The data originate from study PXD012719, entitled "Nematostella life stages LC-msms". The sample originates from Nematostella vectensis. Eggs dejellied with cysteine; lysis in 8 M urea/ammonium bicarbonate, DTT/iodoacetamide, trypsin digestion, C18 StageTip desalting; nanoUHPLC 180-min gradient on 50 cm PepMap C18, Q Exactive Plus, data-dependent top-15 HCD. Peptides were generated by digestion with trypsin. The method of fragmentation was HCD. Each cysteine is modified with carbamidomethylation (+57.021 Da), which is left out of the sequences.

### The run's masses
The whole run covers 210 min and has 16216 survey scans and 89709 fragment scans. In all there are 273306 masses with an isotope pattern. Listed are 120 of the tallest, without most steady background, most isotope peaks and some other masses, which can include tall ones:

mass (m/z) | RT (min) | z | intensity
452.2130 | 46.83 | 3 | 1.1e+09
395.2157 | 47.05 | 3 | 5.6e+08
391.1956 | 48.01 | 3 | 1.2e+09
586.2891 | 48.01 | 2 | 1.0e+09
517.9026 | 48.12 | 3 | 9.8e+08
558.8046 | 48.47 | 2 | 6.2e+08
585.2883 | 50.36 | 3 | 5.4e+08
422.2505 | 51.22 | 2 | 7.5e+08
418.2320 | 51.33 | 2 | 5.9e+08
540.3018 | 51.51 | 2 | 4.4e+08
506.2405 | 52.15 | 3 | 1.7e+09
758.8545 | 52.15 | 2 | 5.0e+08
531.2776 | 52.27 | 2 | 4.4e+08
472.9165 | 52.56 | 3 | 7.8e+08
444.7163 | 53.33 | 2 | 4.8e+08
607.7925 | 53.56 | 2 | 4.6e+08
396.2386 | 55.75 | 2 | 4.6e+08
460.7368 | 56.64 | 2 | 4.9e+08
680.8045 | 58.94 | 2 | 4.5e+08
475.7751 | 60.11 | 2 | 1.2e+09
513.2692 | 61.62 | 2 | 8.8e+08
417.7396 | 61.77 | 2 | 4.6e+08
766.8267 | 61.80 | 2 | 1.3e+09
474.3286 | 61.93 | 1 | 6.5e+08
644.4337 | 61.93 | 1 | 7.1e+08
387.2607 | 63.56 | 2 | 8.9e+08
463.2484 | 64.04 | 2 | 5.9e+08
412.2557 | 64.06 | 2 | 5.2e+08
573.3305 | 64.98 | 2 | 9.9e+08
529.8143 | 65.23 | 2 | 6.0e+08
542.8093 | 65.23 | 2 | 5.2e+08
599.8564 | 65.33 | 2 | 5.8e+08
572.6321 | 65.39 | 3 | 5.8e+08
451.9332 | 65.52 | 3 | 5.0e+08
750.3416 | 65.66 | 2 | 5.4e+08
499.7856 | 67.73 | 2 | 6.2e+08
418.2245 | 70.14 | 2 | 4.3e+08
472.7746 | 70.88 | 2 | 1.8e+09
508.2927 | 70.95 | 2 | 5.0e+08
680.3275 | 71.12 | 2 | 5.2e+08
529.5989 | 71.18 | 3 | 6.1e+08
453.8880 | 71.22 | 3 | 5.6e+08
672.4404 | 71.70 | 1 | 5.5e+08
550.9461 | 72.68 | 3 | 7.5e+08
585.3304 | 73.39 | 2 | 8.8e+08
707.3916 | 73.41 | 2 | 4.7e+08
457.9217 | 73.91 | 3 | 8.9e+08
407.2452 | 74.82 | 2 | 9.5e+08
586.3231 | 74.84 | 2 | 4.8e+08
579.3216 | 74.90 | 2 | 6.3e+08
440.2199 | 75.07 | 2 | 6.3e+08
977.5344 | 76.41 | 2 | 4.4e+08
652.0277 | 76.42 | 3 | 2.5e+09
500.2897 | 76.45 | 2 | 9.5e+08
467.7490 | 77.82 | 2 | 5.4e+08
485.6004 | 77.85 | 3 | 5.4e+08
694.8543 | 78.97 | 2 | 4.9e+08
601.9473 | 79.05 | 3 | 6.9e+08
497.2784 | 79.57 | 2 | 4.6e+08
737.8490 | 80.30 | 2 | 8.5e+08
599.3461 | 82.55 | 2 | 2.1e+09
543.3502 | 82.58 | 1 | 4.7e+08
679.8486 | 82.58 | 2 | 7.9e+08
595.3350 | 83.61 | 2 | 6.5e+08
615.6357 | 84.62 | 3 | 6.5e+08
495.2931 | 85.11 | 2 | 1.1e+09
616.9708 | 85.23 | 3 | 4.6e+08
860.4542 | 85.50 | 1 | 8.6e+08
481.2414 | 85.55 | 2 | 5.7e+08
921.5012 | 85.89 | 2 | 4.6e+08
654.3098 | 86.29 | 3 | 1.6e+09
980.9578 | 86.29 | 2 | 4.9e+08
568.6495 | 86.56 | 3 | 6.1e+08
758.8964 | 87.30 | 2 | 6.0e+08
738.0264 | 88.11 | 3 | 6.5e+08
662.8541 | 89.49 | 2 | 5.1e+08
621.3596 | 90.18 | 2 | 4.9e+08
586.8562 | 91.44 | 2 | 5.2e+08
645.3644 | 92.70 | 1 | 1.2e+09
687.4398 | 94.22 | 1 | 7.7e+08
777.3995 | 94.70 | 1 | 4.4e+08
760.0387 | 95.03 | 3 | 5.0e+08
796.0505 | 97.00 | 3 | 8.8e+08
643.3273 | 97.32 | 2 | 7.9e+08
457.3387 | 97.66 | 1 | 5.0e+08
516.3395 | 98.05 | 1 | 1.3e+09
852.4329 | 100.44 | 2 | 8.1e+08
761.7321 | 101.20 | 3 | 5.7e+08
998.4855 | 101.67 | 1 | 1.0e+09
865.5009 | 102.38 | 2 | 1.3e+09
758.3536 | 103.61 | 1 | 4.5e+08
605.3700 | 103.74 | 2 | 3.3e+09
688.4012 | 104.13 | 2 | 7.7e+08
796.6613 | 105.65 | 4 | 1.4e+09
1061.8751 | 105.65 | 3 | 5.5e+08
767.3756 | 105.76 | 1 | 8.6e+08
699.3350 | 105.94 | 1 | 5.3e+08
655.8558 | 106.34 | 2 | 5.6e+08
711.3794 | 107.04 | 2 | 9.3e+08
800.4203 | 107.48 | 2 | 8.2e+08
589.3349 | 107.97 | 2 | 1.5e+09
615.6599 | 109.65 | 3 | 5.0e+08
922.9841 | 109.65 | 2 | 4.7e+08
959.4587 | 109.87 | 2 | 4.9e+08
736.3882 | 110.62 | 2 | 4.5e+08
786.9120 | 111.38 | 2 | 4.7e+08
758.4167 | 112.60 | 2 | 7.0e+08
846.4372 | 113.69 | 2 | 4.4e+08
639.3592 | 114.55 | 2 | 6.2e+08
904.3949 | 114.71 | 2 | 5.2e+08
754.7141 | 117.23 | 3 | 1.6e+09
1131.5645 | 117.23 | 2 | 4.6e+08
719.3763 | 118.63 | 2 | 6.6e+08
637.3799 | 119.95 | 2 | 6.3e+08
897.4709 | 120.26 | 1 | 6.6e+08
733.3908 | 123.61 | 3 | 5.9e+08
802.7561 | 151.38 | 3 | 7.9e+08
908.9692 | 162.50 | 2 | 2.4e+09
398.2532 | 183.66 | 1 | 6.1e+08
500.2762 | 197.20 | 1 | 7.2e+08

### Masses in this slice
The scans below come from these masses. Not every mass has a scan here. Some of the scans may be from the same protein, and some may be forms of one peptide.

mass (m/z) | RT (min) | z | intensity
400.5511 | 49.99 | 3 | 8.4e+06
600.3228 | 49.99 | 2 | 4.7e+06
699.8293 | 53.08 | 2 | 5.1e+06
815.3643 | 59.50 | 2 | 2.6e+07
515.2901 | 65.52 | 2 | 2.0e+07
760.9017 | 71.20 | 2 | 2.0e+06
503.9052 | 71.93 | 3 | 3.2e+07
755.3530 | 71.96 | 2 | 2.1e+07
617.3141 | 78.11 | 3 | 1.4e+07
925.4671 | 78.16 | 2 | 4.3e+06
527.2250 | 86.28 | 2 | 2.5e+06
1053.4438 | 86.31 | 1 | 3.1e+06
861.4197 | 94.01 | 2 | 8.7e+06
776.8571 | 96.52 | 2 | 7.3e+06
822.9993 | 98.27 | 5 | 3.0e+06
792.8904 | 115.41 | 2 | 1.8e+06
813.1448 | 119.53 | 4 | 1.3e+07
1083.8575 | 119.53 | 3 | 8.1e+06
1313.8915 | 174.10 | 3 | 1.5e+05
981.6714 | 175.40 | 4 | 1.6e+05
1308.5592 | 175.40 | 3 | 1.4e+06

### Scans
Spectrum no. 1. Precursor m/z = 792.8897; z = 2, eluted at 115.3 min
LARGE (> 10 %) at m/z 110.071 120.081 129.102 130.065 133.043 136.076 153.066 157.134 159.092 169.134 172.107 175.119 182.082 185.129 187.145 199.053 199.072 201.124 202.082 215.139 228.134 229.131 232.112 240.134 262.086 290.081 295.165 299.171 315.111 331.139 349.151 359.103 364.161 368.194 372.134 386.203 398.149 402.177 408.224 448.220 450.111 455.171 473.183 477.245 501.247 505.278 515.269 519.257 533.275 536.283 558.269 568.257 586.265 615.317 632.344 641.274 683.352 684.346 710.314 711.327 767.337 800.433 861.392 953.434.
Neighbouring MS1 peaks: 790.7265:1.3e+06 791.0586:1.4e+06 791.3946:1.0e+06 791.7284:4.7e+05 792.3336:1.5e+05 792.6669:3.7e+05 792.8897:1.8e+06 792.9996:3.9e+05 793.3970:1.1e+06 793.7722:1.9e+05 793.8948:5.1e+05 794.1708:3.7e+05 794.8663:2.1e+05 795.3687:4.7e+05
Candidates:
#1 AINSFVSVGPGCTIY [almost certain, 99%]
Assignments:
120.081 imm(F)
133.043 imm(C(cam))
136.076 imm(Y)
157.134 a2
182.082 y1
185.129 b2
295.165 y2
299.171 b3
315.111 PGC internal
331.139 NSF-18 internal
349.151 NSF internal
368.194 b4-18
372.134 GPGC internal
386.203 b4
448.220 NSFV internal
505.278 a5
515.269 b5-18
533.275 b5
615.317 b6-17
632.344 b6
710.314 y6
767.337 y7
800.433 b8-18
953.434 y9

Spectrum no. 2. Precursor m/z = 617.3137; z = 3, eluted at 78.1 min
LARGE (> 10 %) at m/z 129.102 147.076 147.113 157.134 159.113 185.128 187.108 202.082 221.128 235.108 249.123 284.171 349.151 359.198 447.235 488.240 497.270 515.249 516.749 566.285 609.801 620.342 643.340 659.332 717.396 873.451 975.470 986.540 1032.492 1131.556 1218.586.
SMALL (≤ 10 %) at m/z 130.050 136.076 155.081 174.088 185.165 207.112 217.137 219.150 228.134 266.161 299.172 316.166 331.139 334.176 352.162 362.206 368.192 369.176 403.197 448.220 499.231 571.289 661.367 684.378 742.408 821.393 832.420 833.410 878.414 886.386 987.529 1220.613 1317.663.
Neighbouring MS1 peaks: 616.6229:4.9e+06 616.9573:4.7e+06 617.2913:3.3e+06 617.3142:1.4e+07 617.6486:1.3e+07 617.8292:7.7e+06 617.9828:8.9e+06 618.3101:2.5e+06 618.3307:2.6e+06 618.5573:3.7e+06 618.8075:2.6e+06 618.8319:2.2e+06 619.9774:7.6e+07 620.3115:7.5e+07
Against scan 1, this peptide measures about 265.15 Da heavier. The peaks in common include scan 1's b2 and b3. Shifted by that mass: scan 1's y1 to 447.235 (y3 here), y6 to 975.470 (y8 here), y7 to 1032.492 (y9 here), y9 to 1218.586 (y11 here).
Candidates:
#1 AINSFVSVGPGCTIYHK [almost certain, 99%]
Assignments:
129.102 y1-18
136.076 imm(Y)
147.113 y1
155.081 GP internal
157.134 a2
159.113 VS-28 internal
174.088 NS-28 internal
185.128 b2
187.108 VS internal
202.082 NS internal
207.112 SF-28 internal
228.134 IN internal
235.108 SF internal
266.161 y2-18
284.171 y2
299.172 b3
316.166 SFV-18 internal
331.139 NSF-18 internal
334.176 SFV internal
349.151 NSF internal
368.192 b4-18
369.176 b4-17
447.235 y3
448.220 NSFV internal
488.240 y8^2
516.749 y9^2
566.285 y10^2
609.801 y11^2
659.332 y12^2
661.367 y5
821.393 y6
833.410 y15^2
878.414 y7
975.470 y8
1032.492 y9
1131.556 y10
1218.586 y11
1317.663 y12

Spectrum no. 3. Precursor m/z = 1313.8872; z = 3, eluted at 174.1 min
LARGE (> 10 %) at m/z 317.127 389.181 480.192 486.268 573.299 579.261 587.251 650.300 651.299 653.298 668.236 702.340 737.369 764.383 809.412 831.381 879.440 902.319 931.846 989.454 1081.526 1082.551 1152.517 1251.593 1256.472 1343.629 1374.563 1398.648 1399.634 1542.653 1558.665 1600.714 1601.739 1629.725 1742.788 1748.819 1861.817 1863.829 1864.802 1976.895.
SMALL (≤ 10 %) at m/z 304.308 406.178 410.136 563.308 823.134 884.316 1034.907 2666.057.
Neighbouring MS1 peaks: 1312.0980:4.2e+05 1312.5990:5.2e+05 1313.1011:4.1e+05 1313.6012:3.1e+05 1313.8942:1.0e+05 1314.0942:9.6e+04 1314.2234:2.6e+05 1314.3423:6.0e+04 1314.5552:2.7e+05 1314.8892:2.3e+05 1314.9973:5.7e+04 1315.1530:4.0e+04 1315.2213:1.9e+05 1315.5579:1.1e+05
Candidates:
#1 EFFM(ox)DSEPCTLDCTMFGLLACFVYGTEESPQNK [highly likely, 90%]
Assignments:
406.178 b3-18
410.136 FM(ox)D internal
486.268 y4
573.299 y5
587.251 PCTLD internal
668.236 b5-18
702.340 y6
831.381 y7
884.316 b7-18
902.319 b7
989.454 y9
1152.517 y10
1251.593 y11
1398.648 y12
1558.665 y13
1629.725 y14
1742.788 y15

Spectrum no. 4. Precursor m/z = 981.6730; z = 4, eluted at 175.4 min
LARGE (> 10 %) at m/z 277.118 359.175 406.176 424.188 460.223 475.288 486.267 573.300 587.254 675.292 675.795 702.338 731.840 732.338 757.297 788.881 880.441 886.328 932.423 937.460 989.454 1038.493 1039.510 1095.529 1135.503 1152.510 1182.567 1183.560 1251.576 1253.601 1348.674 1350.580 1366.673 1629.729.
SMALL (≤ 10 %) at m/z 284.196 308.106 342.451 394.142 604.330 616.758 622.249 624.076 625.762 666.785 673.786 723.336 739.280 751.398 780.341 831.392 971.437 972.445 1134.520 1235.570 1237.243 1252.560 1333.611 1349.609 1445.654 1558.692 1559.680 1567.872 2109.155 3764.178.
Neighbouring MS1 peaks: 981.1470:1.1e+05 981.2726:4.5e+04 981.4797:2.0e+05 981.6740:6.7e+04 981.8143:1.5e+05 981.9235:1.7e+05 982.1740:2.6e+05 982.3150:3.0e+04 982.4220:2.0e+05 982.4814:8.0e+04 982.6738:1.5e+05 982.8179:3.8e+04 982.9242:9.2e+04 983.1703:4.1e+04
Relative to scan 3, this peptide measures about 15.98 Da lighter. The peaks in common include that scan's y5, y6, y7, y9, y10, y11, y13 and y14. Moved by the same mass: scan 3's b7 to 886.328.
Candidates:
#1 EFFMDSEPCTLDCTMFGLLACFVYGTEESPQNK [highly likely, 90%]
Assignments:
277.118 b2
284.196 GLL internal
308.106 CF internal
394.142 FMD internal
406.176 b3-18
424.188 b3
486.267 y4
573.300 y5
587.254 PCTLD internal
702.338 y6
739.280 b6-18
757.297 b6
831.392 y7
886.328 b7
932.423 y8
971.437 y9-18
972.445 y9-17
989.454 y9
1134.520 y10-18
1135.503 y10-17
1152.510 y10
1251.576 y11
1558.692 y13
1629.729 y14

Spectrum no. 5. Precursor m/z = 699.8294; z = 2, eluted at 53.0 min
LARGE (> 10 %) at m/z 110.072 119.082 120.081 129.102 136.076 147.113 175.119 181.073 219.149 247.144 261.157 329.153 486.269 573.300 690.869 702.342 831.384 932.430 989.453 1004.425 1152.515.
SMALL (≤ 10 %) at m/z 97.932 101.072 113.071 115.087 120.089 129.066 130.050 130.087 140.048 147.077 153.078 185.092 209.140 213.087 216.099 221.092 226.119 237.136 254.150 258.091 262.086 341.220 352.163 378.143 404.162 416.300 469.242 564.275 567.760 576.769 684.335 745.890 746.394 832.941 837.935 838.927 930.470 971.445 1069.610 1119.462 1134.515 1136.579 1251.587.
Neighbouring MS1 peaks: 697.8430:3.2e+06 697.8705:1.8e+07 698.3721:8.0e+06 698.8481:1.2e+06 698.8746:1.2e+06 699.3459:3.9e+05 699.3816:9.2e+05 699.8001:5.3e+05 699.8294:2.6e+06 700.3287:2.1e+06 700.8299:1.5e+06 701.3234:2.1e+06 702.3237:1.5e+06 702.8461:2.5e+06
Relative to scan 4, the neutral mass is about 2525.02 Da lighter. The peaks in common include that scan's y4, y5, y6, y7, y8, y9, y10 and y11.
Candidates:
#1 FVYGTEESPQNK [almost certain, 99%]
Assignments:
101.072 imm(Q)
120.081 imm(F)
129.102 y1-18
130.087 y1-17
136.076 imm(Y)
147.113 y1
185.092 SP internal
219.149 a2
221.092 YG internal
226.119 PQ internal
247.144 b2
261.157 y2
469.242 y4-17
486.269 y4
567.760 y10-18^2
573.300 y5
684.335 y6-18
702.342 y6
831.384 y7
932.430 y8
971.445 y9-18
989.453 y9
1134.515 y10-18
1152.515 y10
1251.587 y11

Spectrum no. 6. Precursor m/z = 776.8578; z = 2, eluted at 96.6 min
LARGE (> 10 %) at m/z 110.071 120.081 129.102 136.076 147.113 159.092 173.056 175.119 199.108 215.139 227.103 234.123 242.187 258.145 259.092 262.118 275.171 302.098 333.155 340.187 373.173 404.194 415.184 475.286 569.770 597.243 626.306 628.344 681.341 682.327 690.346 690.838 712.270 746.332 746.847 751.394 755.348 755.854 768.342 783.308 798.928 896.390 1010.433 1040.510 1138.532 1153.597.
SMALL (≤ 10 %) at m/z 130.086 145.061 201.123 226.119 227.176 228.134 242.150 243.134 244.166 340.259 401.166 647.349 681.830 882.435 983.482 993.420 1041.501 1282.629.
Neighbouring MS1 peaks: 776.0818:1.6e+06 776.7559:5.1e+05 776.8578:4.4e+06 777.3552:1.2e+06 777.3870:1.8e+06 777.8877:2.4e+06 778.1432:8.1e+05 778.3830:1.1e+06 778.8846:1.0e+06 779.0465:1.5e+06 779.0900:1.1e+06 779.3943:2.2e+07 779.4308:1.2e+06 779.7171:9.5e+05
Candidates:
#1 (carb)-EELKNLADFCDR [highly likely, 90%]
Assignments:
120.081 imm(F)
145.061 a1
173.056 b1
175.119 y1
215.139 EL-28 internal
228.134 NL internal
242.187 LK internal
243.134 EL internal
302.098 b2
415.184 b3
569.770 y9^2
597.243 y4
626.306 y10^2
681.830 y11-18^2
682.327 y11-17^2
690.838 y11^2
712.270 y5
768.342 parent-17^2
783.308 y6
896.390 y7
993.420 y8-17
1010.433 y8
1138.532 y9

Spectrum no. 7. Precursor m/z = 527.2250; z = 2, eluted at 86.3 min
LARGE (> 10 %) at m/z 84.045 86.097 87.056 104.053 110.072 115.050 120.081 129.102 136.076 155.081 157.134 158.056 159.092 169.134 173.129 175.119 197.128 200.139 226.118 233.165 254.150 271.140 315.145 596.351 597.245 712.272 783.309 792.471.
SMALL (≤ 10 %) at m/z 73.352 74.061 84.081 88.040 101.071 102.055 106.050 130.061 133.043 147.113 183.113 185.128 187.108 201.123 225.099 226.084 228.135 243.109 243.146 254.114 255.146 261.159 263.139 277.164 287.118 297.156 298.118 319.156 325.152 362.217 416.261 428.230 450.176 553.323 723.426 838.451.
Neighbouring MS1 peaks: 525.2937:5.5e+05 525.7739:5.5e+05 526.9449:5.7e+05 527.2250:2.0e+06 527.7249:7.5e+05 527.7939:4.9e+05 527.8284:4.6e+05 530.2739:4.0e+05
Relative to scan 6, the neutral mass is about 499.27 Da lighter. The peaks in common include scan 6's y1, y4, y5 and y6.
Candidates:
#1 (carb)-NLADFCDR [highly likely, 85%]
#2 something else [less likely, 15%]
Assignments:
86.097 imm(L/I)
87.056 imm(N)
88.040 imm(D)
120.081 imm(F)
130.061 a1
133.043 imm(C(cam))
158.056 b1
175.119 y1
243.146 a2
254.114 b2-17
271.140 b2
325.152 b3-17
450.176 y3
597.245 y4
712.272 y5
783.309 y6

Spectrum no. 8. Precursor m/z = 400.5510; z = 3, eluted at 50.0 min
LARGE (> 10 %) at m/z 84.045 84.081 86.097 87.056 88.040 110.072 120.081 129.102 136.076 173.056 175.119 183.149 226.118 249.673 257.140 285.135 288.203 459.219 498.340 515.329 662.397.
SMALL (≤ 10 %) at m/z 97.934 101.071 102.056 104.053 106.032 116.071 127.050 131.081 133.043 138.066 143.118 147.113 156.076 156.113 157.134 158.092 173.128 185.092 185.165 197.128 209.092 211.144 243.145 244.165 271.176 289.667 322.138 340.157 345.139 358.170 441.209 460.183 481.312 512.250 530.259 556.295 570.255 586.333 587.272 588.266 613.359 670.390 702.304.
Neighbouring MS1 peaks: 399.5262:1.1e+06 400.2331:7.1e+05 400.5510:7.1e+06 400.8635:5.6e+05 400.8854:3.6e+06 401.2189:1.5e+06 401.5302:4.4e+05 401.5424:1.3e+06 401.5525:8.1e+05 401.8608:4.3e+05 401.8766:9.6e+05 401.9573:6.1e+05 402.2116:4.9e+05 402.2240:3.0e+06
Candidates:
#1 NKDTAGDPLLR [almost certain, 99%]
Assignments:
84.081 imm(K-17)
86.097 imm(L/I)
87.056 a1
88.040 imm(D)
158.092 y1-17
173.056 GD internal
175.119 y1
183.149 PL-28 internal
211.144 PL internal
226.118 b2-17
243.145 b2
249.673 y4^2
271.176 y2-17
285.135 b6-18^2
288.203 y2
340.157 b3-18
345.139 DTAG internal
358.170 b3
441.209 b4-18
459.219 b4
481.312 y4-17
498.340 y4
512.250 b5-18
530.259 b5
570.255 b6-17
587.272 b6
670.390 y6
702.304 b7

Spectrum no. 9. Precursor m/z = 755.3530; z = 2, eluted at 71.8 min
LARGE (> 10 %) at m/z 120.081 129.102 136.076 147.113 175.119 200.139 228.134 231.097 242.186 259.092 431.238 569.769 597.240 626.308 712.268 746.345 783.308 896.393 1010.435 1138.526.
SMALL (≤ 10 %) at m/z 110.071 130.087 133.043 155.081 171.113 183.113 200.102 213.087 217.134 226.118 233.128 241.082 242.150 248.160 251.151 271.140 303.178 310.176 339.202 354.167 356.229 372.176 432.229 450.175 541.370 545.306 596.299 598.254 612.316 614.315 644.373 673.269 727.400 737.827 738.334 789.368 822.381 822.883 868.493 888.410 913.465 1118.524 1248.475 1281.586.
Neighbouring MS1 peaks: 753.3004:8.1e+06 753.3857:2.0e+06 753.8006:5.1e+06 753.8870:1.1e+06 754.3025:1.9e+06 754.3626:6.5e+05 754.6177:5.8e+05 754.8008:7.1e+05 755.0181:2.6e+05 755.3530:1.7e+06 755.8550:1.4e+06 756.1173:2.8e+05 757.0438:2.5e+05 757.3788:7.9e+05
Compared with scan 6, the neutral mass is about 43.01 Da lighter. The peaks in common include scan 6's y4, y5, y6, y7, y8, y9, y9^2 and y10^2. Shifted by that mass: that scan's b2 to 259.092, b3 to 372.176.
Candidates:
#1 EELKNLADFCDR [almost certain, 99%]
Assignments:
120.081 imm(F)
133.043 imm(C(cam))
175.119 y1
200.139 NL-28 internal
228.134 NL internal
231.097 a2
241.082 b2-18
242.186 LK internal
259.092 b2
354.167 b3-18
356.229 LKN internal
372.176 b3
450.175 y3
569.769 y9^2
596.299 b5-18
597.240 y4
614.315 b5
626.308 y10^2
712.268 y5
727.400 b6
746.345 parent-18^2
783.308 y6
896.393 y7
913.465 b8
1010.435 y8
1138.526 y9

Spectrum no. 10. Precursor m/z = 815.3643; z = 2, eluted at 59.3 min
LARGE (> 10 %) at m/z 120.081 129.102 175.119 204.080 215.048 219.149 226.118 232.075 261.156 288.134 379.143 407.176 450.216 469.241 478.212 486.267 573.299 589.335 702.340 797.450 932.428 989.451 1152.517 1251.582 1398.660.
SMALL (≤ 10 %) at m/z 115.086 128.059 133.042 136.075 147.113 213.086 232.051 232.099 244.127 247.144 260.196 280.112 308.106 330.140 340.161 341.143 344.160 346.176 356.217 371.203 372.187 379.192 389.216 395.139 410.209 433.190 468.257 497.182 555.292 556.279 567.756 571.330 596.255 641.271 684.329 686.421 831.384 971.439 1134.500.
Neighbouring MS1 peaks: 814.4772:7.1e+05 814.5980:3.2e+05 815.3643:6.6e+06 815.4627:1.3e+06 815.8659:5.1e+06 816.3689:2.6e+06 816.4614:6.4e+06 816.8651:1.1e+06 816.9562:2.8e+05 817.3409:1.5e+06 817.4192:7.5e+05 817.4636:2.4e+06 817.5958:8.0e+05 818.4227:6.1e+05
Against scan 5, this peptide measures about 231.07 Da heavier. Recurring here: that scan's y4, y5, y6, y7, y8, y9, y10 and y11. Moved by the same mass: that scan's b2 to 478.212 (b4 here).
Candidates:
#1 ACFVYGTEESPQNK [almost certain, 99%]
Assignments:
120.081 imm(F)
129.102 y1-18
133.042 imm(C(cam))
136.075 imm(Y)
147.113 y1
204.080 a2
219.149 FV-28 internal
226.118 PQ internal
232.075 b2
244.127 y2-17
247.144 FV internal
261.156 y2
280.112 CF-28 internal
308.106 CF internal
340.161 PQN internal
371.203 y3-18
372.187 y3-17
379.143 b3
389.216 y3
407.176 CFV internal
410.209 FVY internal
450.216 a4
468.257 y4-18
469.241 y4-17
478.212 b4
486.267 y4
555.292 y5-18
567.756 y10-18^2
573.299 y5
641.271 b5
684.329 y6-18
702.340 y6
831.384 y7
932.428 y8
971.439 y9-18
989.451 y9
1134.500 y10-18
1152.517 y10
1251.582 y11
1398.660 y12

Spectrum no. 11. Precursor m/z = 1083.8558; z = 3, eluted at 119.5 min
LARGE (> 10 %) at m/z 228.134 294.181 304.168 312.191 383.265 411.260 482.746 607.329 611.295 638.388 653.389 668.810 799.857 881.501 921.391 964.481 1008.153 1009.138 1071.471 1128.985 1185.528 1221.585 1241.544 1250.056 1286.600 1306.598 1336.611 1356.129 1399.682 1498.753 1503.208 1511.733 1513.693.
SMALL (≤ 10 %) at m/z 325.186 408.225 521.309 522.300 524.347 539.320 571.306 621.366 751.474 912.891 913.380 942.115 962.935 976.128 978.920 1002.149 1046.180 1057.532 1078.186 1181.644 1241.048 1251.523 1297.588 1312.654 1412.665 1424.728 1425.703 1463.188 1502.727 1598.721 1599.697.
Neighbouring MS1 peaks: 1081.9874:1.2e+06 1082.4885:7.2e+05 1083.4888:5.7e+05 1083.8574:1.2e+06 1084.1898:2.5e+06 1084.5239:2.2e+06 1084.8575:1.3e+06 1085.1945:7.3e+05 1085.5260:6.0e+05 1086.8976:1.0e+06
Candidates:
#1 NLPTLVLEIDGKDQDFDDAADIEDRFER [almost certain, 99%]
Assignments:
228.134 b2
294.181 LPT-18 internal
304.168 y4^2
312.191 LPT internal
325.186 b3
408.225 b4-18
411.260 PTLV internal
482.746 y7^2
521.309 b5-18
524.347 PTLVL internal
539.320 b5
607.329 y4
611.295 y10^2
621.366 b6-17
638.388 b6
653.389 PTLVLE internal
668.810 y11^2
751.474 b7
799.857 y13^2
912.891 y15-17^2
921.391 y15^2
964.481 y7
978.920 y16^2
1008.153 y26^3
1071.471 y18^2
1078.186 parent-17^3
1128.985 y19^2
1185.528 y20^2
1221.585 y10
1241.048 y21-18^2
1241.544 y21-17^2
1250.056 y21^2
1297.588 y22-18^2
1306.598 y22^2
1336.611 y11
1356.129 y23^2
1412.665 y24^2
1463.188 y25^2
1502.727 y26-18^2
1503.208 y26-17^2
1511.733 y26^2
1598.721 y13

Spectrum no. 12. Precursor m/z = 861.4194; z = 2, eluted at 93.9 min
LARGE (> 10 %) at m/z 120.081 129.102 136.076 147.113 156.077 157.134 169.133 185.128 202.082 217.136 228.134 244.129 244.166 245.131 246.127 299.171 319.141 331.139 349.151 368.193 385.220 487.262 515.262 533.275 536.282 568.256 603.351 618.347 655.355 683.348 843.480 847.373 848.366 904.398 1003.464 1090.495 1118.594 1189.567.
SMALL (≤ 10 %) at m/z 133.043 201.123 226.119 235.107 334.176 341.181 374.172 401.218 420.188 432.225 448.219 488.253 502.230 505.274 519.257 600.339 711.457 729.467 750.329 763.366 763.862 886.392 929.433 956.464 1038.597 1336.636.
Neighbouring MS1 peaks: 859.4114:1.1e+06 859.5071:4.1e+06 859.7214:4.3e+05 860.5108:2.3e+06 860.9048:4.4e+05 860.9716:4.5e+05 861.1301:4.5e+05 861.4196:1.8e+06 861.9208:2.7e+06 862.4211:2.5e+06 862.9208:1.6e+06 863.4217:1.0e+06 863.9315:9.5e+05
Against scan 2, this peptide measures about 128.10 Da lighter. Shared peaks include scan 2's b2 and b3. Moved by the same mass: that scan's y2 to 156.077 (y1 here), y3 to 319.141 (y2 here), y7 to 750.329 (y6 here), y8 to 847.373 (y7 here), y9 to 904.398 (y8 here).
Candidates:
#1 AINSFVSVGPGCTIYH [almost certain, 99%]
Assignments:
120.081 imm(F)
133.043 imm(C(cam))
136.076 imm(Y)
156.077 y1
157.134 a2
185.128 b2
202.082 NS internal
226.119 SVG-18 internal
228.134 IN internal
235.107 SF internal
244.129 SVG internal
299.171 b3
319.141 y2
331.139 NSF-18 internal
334.176 SFV internal
341.181 SVGP internal
349.151 NSF internal
368.193 b4-18
432.225 y3
448.219 NSFV internal
505.274 a5
515.262 b5-18
533.275 b5
750.329 y6
847.373 y7
886.392 y8-18
904.398 y8
1003.464 y9
1090.495 y10
1189.567 b12
1336.636 y12

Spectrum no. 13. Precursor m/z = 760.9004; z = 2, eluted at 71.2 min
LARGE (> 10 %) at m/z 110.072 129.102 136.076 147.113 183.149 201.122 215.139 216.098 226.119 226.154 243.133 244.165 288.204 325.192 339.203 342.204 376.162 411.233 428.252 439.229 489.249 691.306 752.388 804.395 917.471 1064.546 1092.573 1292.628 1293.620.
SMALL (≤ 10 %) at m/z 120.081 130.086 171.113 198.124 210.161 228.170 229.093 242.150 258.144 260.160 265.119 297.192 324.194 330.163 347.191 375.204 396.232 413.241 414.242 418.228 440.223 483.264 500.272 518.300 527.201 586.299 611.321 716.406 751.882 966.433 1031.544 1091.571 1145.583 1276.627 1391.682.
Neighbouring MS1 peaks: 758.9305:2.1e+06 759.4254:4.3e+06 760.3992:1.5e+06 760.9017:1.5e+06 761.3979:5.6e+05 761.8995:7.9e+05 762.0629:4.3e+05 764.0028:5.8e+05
Candidates:
#1 KVNNFLLSDNMPK with an M+1 precursor [almost certain, 99%]
Assignments:
120.081 imm(F)
129.102 y1-18
130.086 y1-17
147.113 y1
210.161 b2-18
226.154 y2-18
228.170 b2
244.165 y2
325.192 b3-17
375.204 y3
376.162 NNF internal
439.229 b4-17
489.249 y4
586.299 b5-17
691.306 y6
716.406 b6
751.882 parent-17^2
752.388 parent-17^2 isotope
804.395 y7
917.471 y8
1031.544 b9
1064.546 y9
1145.583 b10
1276.627 b11
1292.628 y11
1293.620 y11 isotope
1391.682 y12

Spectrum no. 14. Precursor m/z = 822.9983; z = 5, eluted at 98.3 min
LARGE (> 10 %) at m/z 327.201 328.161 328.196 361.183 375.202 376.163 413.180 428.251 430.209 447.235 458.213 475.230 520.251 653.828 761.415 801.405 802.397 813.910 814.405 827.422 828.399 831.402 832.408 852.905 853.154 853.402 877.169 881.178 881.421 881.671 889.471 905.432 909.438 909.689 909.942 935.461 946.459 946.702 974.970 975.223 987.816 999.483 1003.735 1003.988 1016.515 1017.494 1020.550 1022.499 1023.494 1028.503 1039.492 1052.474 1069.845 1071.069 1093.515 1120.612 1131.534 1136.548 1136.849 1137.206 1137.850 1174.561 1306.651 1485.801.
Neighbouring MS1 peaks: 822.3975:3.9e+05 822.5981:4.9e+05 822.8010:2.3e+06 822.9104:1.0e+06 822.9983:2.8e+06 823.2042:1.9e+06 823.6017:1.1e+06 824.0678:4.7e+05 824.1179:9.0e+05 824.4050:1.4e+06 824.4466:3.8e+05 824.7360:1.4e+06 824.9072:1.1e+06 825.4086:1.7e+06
Candidates:
#1 VNNFLLSDNMPKDEHGN(deam)KGFLCGSKPGLPDCYFLPK with an M+1 precursor [about even, 55%]
#2 VNNFLLSDNMPKDEHGNKGFLCGSKPGLPDCYFLPK with an M+2 precursor [less likely, 30%]
Either deamidation, or the instrument picked a heavier isotope.
Assignments, taking the likeliest candidate:
328.161 b3
447.235 a4
475.230 b4
520.251 y8^2
653.828 y11^2
827.422 y6
999.483 b9-18
1017.494 b9
1028.503 y18^2
1039.492 y8
1069.845 y28^3
1131.534 b10-17
1137.206 y30^3
1306.651 y11

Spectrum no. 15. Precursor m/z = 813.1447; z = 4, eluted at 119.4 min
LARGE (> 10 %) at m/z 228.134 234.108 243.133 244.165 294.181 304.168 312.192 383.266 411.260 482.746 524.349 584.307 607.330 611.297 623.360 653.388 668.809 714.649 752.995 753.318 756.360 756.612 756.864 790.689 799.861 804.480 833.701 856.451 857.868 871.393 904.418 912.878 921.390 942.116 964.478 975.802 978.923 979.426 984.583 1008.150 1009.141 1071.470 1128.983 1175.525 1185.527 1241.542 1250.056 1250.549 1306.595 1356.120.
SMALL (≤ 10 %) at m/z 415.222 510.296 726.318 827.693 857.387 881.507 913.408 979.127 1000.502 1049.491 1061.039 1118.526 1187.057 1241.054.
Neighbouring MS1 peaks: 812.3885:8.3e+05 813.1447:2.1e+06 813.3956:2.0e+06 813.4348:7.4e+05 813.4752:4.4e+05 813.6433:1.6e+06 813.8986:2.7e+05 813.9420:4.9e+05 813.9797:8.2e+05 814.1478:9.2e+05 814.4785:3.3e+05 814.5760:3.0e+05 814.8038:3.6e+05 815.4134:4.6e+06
The same neutral mass as scan 11, at another charge and at about the same time. The peaks in common include that scan's y16^2, y18^2, y19^2, y20^2, y21^2, y22^2, y23^2 and y26^3.
Candidates:
#1 NLPTLVLEIDGKDQDFDDAADIEDRFER [almost certain, 99%]
Assignments:
228.134 b2
243.133 LE internal
294.181 LPT-18 internal
304.168 y4^2
312.192 LPT internal
411.260 PTLV internal
482.746 y7^2
607.330 y4
611.297 y10^2
653.388 PTLVLE internal
668.809 y11^2
714.649 y18^3
726.318 y12^2
752.995 y19^3
756.360 y26^4
756.612 y26^4 isotope
756.864 y26^4 2nd isotope
790.689 y20^3
799.861 y13^2
833.701 y21^3
871.393 y22^3
904.418 y23^3
912.878 y15-17^2
921.390 y15^2
942.116 y24^3
964.478 y7
975.802 y25^3
978.923 y16^2
979.426 y16^2 isotope
1008.150 y26^3
1071.470 y18^2
1128.983 y19^2
1185.527 y20^2
1241.054 y21-18^2
1241.542 y21-17^2
1250.056 y21^2
1250.549 y21^2 isotope
1306.595 y22^2
1356.120 y23^2

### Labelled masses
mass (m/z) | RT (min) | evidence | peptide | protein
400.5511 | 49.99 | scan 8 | NKDTAGDPLLR | GST C-terminal domain-containing protein (A7SWL2)
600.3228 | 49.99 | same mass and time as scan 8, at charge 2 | NKDTAGDPLLR | GST C-terminal domain-containing protein (A7SWL2)
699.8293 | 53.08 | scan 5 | FVYGTEESPQNK | Failed axon connections homolog (A7RZI7)
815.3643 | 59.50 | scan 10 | ACFVYGTEESPQNK | Failed axon connections homolog (A7RZI7)
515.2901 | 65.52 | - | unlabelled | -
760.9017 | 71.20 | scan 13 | KVNNFLLSDNMPK with an M+1 precursor | GST C-terminal domain-containing protein (A7SWL2)
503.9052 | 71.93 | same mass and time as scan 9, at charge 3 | EELKNLADFCDR | Failed axon connections homolog (A7RZI7)
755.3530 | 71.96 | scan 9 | EELKNLADFCDR | Failed axon connections homolog (A7RZI7)
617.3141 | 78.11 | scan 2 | AINSFVSVGPGCTIYHK | GST C-terminal domain-containing protein (A7SWL2)
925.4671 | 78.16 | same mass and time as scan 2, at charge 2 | AINSFVSVGPGCTIYHK | GST C-terminal domain-containing protein (A7SWL2)
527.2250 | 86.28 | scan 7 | (carb)-NLADFCDR | Failed axon connections homolog (A7RZI7)
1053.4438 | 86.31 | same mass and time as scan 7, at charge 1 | (carb)-NLADFCDR | Failed axon connections homolog (A7RZI7)
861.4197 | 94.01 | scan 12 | AINSFVSVGPGCTIYH | GST C-terminal domain-containing protein (A7SWL2)
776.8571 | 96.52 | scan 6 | (carb)-EELKNLADFCDR | Failed axon connections homolog (A7RZI7)
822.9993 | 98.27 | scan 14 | VNNFLLSDNMPKDEHGN(deam)KGFLCGSKPGLPDCYFLPK with an M+1 precursor (uncertain) | GST C-terminal domain-containing protein (A7SWL2)
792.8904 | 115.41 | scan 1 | AINSFVSVGPGCTIY | GST C-terminal domain-containing protein (A7SWL2)
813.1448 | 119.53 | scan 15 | NLPTLVLEIDGKDQDFDDAADIEDRFER | GST C-terminal domain-containing protein (A7SWL2)
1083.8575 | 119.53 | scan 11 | NLPTLVLEIDGKDQDFDDAADIEDRFER | GST C-terminal domain-containing protein (A7SWL2)
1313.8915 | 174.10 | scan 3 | EFFM(ox)DSEPCTLDCTMFGLLACFVYGTEESPQNK | Failed axon connections homolog (A7RZI7)
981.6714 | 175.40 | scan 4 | EFFMDSEPCTLDCTMFGLLACFVYGTEESPQNK | Failed axon connections homolog (A7RZI7)
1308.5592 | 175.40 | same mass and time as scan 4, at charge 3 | EFFMDSEPCTLDCTMFGLLACFVYGTEESPQNK | Failed axon connections homolog (A7RZI7)

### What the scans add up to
- Scans 1, 2, 8, 11, 12, 13, 14 and 15: 7 peptides of GST C-terminal domain-containing protein (NEMVEDRAFT_v1g247826, A7SWL2). These scans cover residues 66-93, 105-121, 128-138 and 147-183 of its 252 residues.
- Scans 3, 4, 5, 6, 7, 9 and 10: 5 peptides of Failed axon connections homolog (NEMVEDRAFT_v1g98829, A7RZI7). These scans cover residues 174-206 and 210-221 of its 230 residues.